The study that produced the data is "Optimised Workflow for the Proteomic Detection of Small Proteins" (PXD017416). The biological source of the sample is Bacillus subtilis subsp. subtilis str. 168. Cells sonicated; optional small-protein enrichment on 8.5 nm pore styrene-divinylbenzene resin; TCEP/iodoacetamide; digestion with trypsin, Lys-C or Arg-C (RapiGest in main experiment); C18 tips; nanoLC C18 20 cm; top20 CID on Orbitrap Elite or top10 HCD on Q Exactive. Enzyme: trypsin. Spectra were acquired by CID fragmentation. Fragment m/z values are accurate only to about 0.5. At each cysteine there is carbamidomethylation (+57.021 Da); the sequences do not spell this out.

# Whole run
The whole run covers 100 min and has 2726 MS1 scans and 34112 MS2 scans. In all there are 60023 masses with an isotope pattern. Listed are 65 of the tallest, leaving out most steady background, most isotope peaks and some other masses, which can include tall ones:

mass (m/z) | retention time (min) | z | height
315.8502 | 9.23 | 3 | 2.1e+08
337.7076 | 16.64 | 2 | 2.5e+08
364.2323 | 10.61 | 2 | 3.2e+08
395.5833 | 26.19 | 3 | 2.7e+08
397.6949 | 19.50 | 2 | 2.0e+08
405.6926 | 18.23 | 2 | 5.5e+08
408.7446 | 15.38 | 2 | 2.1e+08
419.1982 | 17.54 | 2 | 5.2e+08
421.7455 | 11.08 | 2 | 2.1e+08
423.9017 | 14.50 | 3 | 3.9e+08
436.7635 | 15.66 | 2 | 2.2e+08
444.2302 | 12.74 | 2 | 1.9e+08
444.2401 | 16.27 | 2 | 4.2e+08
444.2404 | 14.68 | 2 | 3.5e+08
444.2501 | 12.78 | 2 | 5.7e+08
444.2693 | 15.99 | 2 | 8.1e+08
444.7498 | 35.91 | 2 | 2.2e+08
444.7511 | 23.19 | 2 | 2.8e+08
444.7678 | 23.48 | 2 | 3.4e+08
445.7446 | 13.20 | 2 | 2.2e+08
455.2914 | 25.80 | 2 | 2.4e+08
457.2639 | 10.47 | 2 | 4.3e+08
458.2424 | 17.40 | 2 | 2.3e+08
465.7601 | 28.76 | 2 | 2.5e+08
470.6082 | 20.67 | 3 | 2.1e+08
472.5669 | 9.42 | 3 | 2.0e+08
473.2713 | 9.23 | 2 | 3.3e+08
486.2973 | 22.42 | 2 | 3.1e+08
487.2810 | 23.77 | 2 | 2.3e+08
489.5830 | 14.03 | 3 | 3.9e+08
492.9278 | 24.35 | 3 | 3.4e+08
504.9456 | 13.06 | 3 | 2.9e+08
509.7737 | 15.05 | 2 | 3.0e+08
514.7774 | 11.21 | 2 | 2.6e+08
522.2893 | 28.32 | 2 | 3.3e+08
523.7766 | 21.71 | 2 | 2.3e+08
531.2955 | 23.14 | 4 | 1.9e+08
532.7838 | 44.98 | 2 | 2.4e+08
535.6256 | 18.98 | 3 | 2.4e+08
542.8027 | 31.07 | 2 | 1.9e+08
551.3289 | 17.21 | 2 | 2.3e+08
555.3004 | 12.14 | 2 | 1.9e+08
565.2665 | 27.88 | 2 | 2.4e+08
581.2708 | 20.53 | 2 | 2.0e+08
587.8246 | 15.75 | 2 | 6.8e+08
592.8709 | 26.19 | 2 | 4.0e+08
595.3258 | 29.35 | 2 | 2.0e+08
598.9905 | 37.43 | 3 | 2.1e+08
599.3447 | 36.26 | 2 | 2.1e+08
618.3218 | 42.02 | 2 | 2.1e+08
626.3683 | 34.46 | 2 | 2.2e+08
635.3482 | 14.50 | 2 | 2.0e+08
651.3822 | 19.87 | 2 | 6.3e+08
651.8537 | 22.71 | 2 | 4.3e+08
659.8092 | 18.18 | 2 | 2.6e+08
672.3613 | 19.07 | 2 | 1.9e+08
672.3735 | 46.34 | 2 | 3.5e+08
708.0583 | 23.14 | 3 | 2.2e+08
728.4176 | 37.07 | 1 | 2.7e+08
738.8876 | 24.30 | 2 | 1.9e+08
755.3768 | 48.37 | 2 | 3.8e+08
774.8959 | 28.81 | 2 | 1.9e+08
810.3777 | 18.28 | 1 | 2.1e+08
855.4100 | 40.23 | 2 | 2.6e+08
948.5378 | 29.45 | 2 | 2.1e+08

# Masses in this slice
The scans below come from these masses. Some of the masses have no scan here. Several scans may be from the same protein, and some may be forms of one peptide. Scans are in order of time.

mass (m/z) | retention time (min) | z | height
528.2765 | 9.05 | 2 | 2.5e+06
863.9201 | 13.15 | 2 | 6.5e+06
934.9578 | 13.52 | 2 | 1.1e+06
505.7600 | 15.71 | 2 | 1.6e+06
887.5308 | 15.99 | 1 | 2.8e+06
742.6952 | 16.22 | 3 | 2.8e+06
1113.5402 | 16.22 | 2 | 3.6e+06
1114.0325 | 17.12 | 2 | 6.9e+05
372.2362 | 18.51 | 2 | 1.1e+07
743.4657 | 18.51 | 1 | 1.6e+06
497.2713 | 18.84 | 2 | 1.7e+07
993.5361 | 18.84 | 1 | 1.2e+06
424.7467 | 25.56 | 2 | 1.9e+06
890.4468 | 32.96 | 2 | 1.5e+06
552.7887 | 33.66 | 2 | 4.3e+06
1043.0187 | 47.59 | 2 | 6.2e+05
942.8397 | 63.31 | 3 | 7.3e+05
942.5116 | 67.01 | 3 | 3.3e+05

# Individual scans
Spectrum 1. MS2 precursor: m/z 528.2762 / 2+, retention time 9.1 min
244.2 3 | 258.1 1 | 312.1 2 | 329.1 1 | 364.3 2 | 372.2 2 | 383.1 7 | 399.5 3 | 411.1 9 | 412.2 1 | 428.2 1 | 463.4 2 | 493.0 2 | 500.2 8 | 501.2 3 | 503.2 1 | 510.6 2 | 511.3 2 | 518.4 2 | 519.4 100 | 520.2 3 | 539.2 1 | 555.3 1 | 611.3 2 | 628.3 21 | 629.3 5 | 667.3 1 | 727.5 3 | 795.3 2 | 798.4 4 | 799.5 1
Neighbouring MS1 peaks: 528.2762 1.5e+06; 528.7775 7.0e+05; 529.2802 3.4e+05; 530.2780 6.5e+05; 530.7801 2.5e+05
Peptide call: QEAVQQQPK [99%]
Peak identities: {"244.2": "y2", "372.2": "y3", "500.2": "y4", "628.3": "y5", "727.5": "y6", "364.3": "y6²⁺", "798.4": "y7", "428.2": "b4", "611.3": "y5-NH3", "312.1": "b3-NH3", "411.1": "b4-NH3", "795.3": "b7-NH3", "519.4": "precursor-H2O²⁺", "412.2": "b4-NH3+i", "501.2": "y4+i", "629.3": "y5+i", "799.5": "y7+i"}

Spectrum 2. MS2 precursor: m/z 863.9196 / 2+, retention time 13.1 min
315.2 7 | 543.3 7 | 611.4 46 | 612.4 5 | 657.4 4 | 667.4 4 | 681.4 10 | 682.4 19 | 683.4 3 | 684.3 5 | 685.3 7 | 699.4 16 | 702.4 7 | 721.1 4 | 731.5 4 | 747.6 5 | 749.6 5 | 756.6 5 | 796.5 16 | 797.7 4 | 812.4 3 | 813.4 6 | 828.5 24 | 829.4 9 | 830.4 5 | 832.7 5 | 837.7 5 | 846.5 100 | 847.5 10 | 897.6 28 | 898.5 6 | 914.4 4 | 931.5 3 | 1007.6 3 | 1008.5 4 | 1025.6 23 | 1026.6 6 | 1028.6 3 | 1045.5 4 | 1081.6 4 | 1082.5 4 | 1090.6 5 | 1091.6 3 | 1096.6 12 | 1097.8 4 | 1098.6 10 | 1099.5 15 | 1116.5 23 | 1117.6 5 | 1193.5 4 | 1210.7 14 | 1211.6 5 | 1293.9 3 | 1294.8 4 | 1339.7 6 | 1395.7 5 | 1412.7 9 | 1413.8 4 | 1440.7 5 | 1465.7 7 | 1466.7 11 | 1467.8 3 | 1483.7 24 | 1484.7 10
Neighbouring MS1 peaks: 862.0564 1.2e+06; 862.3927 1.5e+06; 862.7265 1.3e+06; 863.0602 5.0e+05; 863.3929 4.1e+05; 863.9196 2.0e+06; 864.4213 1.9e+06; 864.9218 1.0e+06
Peptide call: NTATENAQTNAPQAAPK [99%]
Peak identities: {"315.2": "y3", "611.4": "y6", "682.4": "y7", "796.5": "y8", "897.6": "y9", "1025.6": "y10", "1096.6": "y11", "1210.7": "y12", "1339.7": "y13", "1440.7": "y14", "721.1": "y14²⁺", "756.6": "y15²⁺", "702.4": "b7", "830.4": "b8", "931.5": "b9", "1045.5": "b10", "1116.5": "b11", "1412.7": "b14", "1483.7": "b15", "1007.6": "y10-H2O", "1008.5": "y10-NH3", "684.3": "b7-H2O", "685.3": "b7-NH3", "812.4": "b8-H2O", "813.4": "b8-NH3", "914.4": "b9-NH3", "1028.6": "b10-NH3", "1098.6": "b11-H2O", "1099.5": "b11-NH3", "1395.7": "b14-NH3", "1465.7": "b15-H2O", "1466.7": "b15-NH3", "612.4": "y6+i", "683.4": "y7+i", "898.5": "y9+i", "1026.6": "y10+i", "1097.8": "y11+i", "1117.6": "b11+i", "1211.6": "y12+i", "1413.8": "b14+i", "1467.8": "b15-NH3+i", "1484.7": "b15+i"}

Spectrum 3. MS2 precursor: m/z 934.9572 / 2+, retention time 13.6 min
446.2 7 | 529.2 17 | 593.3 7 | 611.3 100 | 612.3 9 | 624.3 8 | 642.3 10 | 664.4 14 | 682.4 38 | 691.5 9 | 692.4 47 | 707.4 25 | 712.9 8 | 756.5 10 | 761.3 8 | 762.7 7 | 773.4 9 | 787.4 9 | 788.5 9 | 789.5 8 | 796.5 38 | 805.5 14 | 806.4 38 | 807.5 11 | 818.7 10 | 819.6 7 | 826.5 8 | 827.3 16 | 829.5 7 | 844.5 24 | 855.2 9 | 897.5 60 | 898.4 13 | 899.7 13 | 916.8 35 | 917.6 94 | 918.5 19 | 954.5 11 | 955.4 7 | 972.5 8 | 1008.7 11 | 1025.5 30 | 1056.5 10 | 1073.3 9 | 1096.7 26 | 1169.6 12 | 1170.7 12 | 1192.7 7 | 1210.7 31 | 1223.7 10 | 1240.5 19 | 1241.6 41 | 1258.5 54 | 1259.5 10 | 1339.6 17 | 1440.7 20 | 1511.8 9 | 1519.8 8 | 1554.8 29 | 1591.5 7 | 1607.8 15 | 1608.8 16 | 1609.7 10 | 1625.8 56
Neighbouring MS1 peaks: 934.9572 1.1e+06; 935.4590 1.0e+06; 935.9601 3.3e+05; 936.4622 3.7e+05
Against scan 2, this peptide measures about 142.08 Da heavier. Recurring here: scan 2's y7, y8, y9, y10, y11, y12, y13 and y14. Moved by the same mass: scan 2's b7 to 844.5 (b9 here), b8 to 972.5 (b10 here), b9 to 1073.3 (b11 here), b11 to 1258.5 (b13 here), b14 to 1554.8 (b16 here).
Peptide call: AANTATENAQTNAPQAAPK [99%]
Peak identities: {"611.3": "y6", "682.4": "y7", "796.5": "y8", "897.5": "y9", "1025.5": "y10", "1096.7": "y11", "1210.7": "y12", "1339.6": "y13", "1440.7": "y14", "1511.8": "y15", "899.7": "y18²⁺", "773.4": "b8", "844.5": "b9", "972.5": "b10", "1073.3": "b11", "1258.5": "b13", "1554.8": "b16", "1625.8": "b17", "593.3": "y6-H2O", "664.4": "y7-H2O", "1192.7": "y12-H2O", "642.3": "b7-NH3", "826.5": "b9-H2O", "827.3": "b9-NH3", "954.5": "b10-H2O", "1056.5": "b11-NH3", "1169.6": "b12-H2O", "1240.5": "b13-H2O", "1241.6": "b13-NH3", "1607.8": "b17-H2O", "1608.8": "b17-NH3", "756.5": "b8-NH3 or y15²⁺", "612.3": "y6+i", "898.4": "y9+i", "1259.5": "b13+i", "1609.7": "b17-NH3+i"}

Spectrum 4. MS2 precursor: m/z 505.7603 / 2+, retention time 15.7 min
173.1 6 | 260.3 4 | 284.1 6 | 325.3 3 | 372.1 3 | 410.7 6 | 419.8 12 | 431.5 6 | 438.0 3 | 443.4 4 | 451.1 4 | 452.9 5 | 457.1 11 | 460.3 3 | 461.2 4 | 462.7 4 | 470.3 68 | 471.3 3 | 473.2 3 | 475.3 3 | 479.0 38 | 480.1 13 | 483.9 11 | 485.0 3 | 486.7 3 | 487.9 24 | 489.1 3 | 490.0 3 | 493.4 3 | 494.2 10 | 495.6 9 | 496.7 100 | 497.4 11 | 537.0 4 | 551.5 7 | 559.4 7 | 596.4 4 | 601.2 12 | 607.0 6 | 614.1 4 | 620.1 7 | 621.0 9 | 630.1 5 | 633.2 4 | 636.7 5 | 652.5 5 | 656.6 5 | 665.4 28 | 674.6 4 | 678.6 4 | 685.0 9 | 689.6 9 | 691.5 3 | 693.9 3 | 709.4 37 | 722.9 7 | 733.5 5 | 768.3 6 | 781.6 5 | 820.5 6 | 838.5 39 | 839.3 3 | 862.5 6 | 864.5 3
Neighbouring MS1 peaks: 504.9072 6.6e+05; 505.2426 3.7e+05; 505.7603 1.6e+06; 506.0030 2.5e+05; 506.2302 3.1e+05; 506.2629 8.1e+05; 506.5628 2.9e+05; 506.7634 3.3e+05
Peptide call: ATEGTAGYLK [99%]
Peak identities: {"260.3": "y2", "551.5": "y5", "652.5": "y6", "709.4": "y7", "838.5": "y8", "419.8": "y8²⁺", "470.3": "y9²⁺", "173.1": "b2", "460.3": "b5", "864.5": "b9", "691.5": "y7-H2O", "820.5": "y8-H2O", "284.1": "b3-H2O", "496.7": "precursor-H2O²⁺", "839.3": "y8+i"}

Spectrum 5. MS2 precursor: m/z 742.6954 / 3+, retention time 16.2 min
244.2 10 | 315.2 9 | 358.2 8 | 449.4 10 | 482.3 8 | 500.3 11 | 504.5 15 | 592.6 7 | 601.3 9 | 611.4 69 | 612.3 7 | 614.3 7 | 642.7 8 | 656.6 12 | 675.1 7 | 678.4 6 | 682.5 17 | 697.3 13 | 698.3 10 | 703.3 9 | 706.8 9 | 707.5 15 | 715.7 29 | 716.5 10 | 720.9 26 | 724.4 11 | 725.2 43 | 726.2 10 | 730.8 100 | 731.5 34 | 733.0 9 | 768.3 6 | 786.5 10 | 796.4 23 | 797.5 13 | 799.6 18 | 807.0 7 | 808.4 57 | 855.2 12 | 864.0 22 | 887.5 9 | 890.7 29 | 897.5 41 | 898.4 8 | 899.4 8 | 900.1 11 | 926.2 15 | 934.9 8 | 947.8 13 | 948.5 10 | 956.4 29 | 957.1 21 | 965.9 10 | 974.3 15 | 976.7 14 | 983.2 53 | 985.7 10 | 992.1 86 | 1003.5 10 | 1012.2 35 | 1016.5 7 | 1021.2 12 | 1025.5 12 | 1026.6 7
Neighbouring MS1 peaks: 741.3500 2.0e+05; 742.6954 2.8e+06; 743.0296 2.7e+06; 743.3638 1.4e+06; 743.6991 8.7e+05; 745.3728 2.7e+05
Compared with scan 3, this peptide measures about 357.16 Da heavier. Recurring here: scan 3's y6, y7, y8, y9 and y10.
Peptide call: GQATAANTATENAQTNAPQAAPK [99%]
Peak identities: {"244.2": "y2", "315.2": "y3", "611.4": "y6", "682.5": "y7", "796.4": "y8", "897.5": "y9", "449.4": "y9²⁺", "1025.5": "y10", "720.9": "y14²⁺", "807.0": "y16²⁺", "864.0": "y17²⁺", "934.9": "y19²⁺", "985.7": "y20²⁺", "1021.2": "y21²⁺", "358.2": "b4", "500.3": "b6", "614.3": "b7", "786.5": "b9", "887.5": "b10", "1016.5": "b11", "601.3": "b13²⁺", "808.4": "b17²⁺", "956.4": "b20²⁺", "992.1": "b21²⁺", "1012.2": "y21-H2O²⁺", "482.3": "b6-H2O", "697.3": "b8-H2O", "768.3": "b9-H2O", "592.6": "b13-H2O²⁺", "799.6": "b17-H2O²⁺", "983.2": "b21-H2O²⁺", "612.3": "y6+i", "797.5": "y8+i", "898.4": "y9+i", "1026.6": "y10+i"}

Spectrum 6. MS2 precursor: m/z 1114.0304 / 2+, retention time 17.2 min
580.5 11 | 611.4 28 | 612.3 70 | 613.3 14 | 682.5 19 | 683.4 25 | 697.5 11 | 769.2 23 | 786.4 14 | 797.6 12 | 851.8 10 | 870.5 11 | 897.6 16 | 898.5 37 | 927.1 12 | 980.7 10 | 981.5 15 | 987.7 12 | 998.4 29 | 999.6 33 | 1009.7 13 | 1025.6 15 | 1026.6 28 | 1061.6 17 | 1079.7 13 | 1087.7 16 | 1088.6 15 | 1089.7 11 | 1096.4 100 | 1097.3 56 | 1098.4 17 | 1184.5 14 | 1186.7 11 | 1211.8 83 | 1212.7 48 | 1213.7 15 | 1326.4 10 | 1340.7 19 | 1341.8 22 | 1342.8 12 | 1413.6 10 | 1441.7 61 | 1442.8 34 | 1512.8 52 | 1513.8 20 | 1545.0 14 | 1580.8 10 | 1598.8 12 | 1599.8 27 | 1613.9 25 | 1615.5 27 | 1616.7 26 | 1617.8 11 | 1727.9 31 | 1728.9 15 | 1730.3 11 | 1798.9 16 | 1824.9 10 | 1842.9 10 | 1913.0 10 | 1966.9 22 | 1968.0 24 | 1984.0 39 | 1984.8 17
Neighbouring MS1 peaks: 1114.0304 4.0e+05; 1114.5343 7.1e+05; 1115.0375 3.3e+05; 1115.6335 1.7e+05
Compared with scan 5, the neutral mass is about 0.98 Da heavier. Shared peaks include that scan's b9, y6 and y7.
Peptide call: GQATAANTATENAQTN[+0.9840]APQAAPK [50%] / GQATAANTATENAQTNAPQ[+0.9840]AAPK [40%]
Peak identities (top candidate): {"611.4": "y6", "682.5": "y7", "797.6": "y8", "898.5": "y9", "1026.6": "y10", "1211.8": "y12", "1340.7": "y13", "1441.7": "y14", "1512.8": "y15", "1613.9": "y16", "1727.9": "y17", "1798.9": "y18", "786.4": "b9", "1913.0": "b20", "1984.0": "b21", "697.5": "b8-H2O", "870.5": "b10-NH3", "998.4": "b11-H2O", "1184.5": "b13-NH3", "1413.6": "b15-NH3", "1598.8": "b17-H2O", "1599.8": "b17-NH3", "1824.9": "b19-NH3", "1966.9": "b21-NH3", "1212.7": "y12+i", "1442.8": "y14+i", "1513.8": "y15+i", "1728.9": "y17+i", "1968.0": "b21-NH3+i", "1984.8": "b21+i"}

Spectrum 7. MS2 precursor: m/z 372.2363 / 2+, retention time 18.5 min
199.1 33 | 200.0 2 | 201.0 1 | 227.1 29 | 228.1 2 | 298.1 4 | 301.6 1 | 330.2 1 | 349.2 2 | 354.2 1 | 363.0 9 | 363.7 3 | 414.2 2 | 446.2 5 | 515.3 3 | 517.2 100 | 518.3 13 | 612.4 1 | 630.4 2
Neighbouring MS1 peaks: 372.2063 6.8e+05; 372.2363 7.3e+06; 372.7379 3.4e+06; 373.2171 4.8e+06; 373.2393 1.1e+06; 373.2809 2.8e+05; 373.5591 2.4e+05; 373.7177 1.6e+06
Peptide call: IIAGEKL [98%]
Peak identities: {"446.2": "y4", "517.2": "y5", "630.4": "y6", "227.1": "b2", "298.1": "b3", "199.1": "a2", "363.0": "precursor-H2O²⁺", "518.3": "y5+i"}

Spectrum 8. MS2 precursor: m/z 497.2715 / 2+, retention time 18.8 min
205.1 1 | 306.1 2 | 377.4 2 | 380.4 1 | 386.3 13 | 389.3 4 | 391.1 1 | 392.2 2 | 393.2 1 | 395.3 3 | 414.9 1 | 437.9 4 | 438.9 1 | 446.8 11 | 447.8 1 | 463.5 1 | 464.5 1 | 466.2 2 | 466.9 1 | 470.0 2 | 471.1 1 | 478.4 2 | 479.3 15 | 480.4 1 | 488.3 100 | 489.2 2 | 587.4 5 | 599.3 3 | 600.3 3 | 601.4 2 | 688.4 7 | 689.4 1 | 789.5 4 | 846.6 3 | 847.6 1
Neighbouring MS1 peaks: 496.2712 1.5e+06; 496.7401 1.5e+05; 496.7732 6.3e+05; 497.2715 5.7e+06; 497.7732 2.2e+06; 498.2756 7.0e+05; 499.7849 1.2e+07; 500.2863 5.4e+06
Peptide call: FGTTVNNLK [99%]
Peak identities: {"587.4": "y5", "688.4": "y6", "789.5": "y7", "395.3": "y7²⁺", "846.6": "y8", "386.3": "y7-H2O²⁺", "389.3": "b4-H2O", "689.4": "y6+i"}

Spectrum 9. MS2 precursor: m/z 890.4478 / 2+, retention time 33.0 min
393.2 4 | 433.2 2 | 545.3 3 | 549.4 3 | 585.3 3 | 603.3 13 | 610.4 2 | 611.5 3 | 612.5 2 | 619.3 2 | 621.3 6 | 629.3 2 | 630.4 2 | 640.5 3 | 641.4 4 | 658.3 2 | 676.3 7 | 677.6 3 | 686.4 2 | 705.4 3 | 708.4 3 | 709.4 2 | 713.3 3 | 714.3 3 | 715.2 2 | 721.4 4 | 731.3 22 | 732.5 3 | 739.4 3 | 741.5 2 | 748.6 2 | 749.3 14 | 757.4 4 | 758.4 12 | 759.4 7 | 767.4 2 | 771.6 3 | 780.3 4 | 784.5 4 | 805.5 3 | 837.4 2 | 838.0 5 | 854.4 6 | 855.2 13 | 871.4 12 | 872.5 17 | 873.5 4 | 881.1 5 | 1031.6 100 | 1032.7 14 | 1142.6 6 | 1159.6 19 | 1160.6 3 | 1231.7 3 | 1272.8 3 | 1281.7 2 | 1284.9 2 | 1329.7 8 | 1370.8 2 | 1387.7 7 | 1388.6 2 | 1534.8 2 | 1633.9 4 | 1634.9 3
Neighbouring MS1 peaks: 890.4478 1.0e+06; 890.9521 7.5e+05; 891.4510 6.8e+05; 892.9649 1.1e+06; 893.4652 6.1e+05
Peptide call: GYTEGLQPEQQGVFVK [99%]
Peak identities: {"393.2": "y3", "549.4": "y5", "677.6": "y6", "805.5": "y7", "1031.6": "y9", "1159.6": "y10", "1272.8": "y11", "1329.7": "y12", "621.3": "b6", "749.3": "b7", "1231.7": "b11", "1387.7": "b13", "1534.8": "b14", "1633.9": "b15", "1142.6": "y10-NH3", "433.2": "b4-H2O", "603.3": "b6-H2O", "731.3": "b7-H2O", "1370.8": "b13-NH3", "732.5": "b7-H2O+i", "1032.7": "y9+i", "1160.6": "y10+i", "1388.6": "b13+i", "1634.9": "b15+i"}

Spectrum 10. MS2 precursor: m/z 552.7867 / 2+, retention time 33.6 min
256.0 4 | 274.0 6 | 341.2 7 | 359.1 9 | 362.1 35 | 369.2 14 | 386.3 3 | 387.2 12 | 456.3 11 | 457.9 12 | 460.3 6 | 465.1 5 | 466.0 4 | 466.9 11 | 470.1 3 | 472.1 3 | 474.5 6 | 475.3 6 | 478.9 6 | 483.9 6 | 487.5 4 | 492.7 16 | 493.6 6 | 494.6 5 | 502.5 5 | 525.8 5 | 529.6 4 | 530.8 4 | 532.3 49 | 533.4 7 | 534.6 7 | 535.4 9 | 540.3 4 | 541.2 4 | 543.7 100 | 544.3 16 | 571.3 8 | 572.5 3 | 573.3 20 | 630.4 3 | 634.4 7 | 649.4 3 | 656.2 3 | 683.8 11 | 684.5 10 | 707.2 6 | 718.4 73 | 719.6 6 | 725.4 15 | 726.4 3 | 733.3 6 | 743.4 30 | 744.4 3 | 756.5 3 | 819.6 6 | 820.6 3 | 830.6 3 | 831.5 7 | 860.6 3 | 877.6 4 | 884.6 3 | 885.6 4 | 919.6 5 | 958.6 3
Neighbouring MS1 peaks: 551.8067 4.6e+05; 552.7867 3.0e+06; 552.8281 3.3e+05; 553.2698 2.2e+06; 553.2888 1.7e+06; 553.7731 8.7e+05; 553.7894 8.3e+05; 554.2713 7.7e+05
Peptide call: GDTLWGISQK [99%]
Peak identities: {"362.1": "y3", "475.3": "y4", "532.3": "y5", "718.4": "y6", "831.5": "y7", "466.9": "y8²⁺", "274.0": "b3", "387.2": "b4", "573.3": "b5", "630.4": "b6", "743.4": "b7", "830.6": "b8", "958.6": "b9", "457.9": "y8-H2O²⁺", "256.0": "b3-H2O", "369.2": "b4-H2O", "725.4": "b7-H2O", "359.1": "a4", "543.7": "precursor-H2O²⁺", "533.4": "y5+i", "719.6": "y6+i", "726.4": "b7-H2O+i", "744.4": "b7+i"}

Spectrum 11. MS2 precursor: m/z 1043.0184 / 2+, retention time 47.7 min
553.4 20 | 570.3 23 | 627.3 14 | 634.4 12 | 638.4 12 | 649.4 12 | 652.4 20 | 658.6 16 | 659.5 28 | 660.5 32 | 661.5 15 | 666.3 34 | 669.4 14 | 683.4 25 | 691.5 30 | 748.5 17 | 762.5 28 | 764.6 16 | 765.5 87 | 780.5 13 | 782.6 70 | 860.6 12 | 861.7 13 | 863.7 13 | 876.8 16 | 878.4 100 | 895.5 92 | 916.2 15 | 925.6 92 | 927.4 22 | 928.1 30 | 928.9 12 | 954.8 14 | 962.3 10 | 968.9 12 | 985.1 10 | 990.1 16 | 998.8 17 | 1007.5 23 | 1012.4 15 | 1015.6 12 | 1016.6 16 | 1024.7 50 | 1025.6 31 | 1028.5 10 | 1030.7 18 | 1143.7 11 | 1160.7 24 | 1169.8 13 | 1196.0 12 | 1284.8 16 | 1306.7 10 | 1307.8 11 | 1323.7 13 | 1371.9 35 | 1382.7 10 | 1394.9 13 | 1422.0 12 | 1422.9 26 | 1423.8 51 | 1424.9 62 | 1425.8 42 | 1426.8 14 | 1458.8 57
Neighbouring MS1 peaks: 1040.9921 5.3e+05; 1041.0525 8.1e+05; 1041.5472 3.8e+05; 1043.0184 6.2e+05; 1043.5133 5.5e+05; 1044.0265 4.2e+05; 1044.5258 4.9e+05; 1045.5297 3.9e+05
Peptide call: VWNNLSSDMIYAGSTLSVK [90%]
Peak identities: {"634.4": "y6", "691.5": "y7", "762.5": "y8", "925.6": "y9", "1169.8": "y11", "1284.8": "y12", "1371.9": "y13", "1458.8": "y14", "627.3": "b5", "1160.7": "b10", "1323.7": "b11", "1394.9": "b12", "1306.7": "b11-NH3"}

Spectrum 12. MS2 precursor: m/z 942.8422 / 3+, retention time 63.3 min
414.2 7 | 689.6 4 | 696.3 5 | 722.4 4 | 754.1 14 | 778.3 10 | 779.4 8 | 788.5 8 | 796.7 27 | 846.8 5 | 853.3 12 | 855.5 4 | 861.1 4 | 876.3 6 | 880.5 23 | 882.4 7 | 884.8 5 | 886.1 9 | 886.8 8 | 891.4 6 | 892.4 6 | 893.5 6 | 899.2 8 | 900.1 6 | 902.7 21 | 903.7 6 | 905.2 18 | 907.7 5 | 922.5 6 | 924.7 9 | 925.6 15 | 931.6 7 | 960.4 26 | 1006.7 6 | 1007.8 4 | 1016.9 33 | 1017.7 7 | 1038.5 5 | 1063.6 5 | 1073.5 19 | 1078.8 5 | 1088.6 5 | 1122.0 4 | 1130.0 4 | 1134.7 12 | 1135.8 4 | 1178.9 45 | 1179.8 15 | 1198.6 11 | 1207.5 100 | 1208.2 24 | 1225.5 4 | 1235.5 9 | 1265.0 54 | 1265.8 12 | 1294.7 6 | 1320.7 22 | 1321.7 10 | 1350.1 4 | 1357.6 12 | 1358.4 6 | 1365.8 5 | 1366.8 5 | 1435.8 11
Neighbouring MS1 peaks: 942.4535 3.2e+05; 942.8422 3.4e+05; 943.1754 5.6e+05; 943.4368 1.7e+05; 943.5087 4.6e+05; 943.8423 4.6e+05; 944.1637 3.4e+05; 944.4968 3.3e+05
Peptide call: IGQDGPNLLDVIRN[+0.9840]GEAQFVINTLTK [95%]
Peak identities: {"689.6": "y6", "788.5": "y7", "1063.6": "y9", "1134.7": "y10", "1320.7": "y12", "1435.8": "y13", "796.7": "y14²⁺", "853.3": "y15²⁺", "902.7": "y16²⁺", "960.4": "y17²⁺", "1016.9": "y18²⁺", "1073.5": "y19²⁺", "1130.0": "y20²⁺", "1178.9": "y21²⁺", "1207.5": "y22²⁺", "1265.0": "y23²⁺", "1357.6": "y25²⁺", "905.2": "y25³⁺", "414.2": "b4", "1235.5": "b12", "696.3": "b13²⁺", "882.4": "b17²⁺", "778.3": "b8-NH3", "891.4": "b9-NH3", "754.1": "b14²⁺ or y20³⁺", "880.5": "a9 or y24-H2O³⁺", "1135.8": "y10+i", "1321.7": "y12+i"}

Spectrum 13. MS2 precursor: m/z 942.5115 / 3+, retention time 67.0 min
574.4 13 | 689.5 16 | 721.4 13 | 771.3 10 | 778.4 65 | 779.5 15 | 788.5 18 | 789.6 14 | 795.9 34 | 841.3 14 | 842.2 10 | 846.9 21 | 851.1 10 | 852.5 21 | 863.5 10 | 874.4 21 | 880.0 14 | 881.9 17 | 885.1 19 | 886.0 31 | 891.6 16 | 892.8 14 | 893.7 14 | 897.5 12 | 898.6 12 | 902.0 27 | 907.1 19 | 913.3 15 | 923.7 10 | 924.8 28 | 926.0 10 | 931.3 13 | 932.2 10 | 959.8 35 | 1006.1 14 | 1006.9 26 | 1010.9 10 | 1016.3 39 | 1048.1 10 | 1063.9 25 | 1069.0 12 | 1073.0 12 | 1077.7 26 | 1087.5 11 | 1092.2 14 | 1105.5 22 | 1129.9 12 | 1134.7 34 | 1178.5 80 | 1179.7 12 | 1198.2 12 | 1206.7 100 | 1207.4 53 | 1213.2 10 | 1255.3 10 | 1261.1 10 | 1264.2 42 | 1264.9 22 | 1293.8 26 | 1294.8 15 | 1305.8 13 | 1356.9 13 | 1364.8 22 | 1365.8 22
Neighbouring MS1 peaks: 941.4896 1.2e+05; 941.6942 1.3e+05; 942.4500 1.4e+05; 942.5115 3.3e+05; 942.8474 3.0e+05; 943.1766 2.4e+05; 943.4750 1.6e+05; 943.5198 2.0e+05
Relative to scan 12, this peptide measures about 0.99 Da lighter. Shared peaks include that scan's y6, y7, y10, y20²⁺ and y21²⁺.
Peptide call: IGQDGPNLLDVIRNGEAQFVINTLTK [99%]
Peak identities: {"689.5": "y6", "788.5": "y7", "1134.7": "y10", "795.9": "y14²⁺", "852.5": "y15²⁺", "902.0": "y16²⁺", "959.8": "y17²⁺", "1016.3": "y18²⁺", "1073.0": "y19²⁺", "1129.9": "y20²⁺", "1178.5": "y21²⁺", "1206.7": "y22²⁺", "1264.2": "y23²⁺", "886.0": "y24³⁺", "1356.9": "y25²⁺", "881.9": "b17²⁺", "1069.0": "b20²⁺", "778.4": "b8-NH3", "779.5": "b8-NH3+i"}

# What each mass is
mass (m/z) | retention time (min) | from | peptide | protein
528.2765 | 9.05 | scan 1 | QEAVQQQPK | yocH
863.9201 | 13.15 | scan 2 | NTATENAQTNAPQAAPK | yocH
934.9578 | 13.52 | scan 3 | AANTATENAQTNAPQAAPK | yocH
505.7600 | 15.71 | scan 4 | ATEGTAGYLK | pyrAB
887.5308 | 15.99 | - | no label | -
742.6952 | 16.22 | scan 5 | GQATAANTATENAQTNAPQAAPK | yocH
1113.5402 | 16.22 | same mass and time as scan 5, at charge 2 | GQATAANTATENAQTNAPQAAPK | yocH
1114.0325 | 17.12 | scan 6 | GQATAANTATENAQTN[+0.9840]APQAAPK (site uncertain) | yocH
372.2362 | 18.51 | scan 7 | IIAGEKL | yocH
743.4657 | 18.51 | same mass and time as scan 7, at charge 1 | IIAGEKL | yocH
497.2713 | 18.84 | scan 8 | FGTTVNNLK | yocH
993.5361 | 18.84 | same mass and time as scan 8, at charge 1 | FGTTVNNLK | yocH
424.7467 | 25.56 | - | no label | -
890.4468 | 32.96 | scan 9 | GYTEGLQPEQQGVFVK | pyrAB
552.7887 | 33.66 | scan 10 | GDTLWGISQK | yocH
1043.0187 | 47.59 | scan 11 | VWNNLSSDMIYAGSTLSVK | yocH
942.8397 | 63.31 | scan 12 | IGQDGPNLLDVIRN[+0.9840]GEAQFVINTLTK | pyrAB
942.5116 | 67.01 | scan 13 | IGQDGPNLLDVIRNGEAQFVINTLTK | pyrAB

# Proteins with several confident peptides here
- Scans 1, 2, 3, 5, 6, 7, 8, 10 and 11: 8 peptides of Cell wall-binding protein YocH (yocH, O34669). These scans cover residues 33-42, 61-67, 95-145 and 156-164 of its 287 residues.
- Scans 4, 9, 12 and 13: 3 peptides of Carbamoyl phosphate synthase pyrimidine-specific large chain (pyrAB, P25994). These scans cover residues 869-884, 966-975 and 987-1012 of its 1071 residues.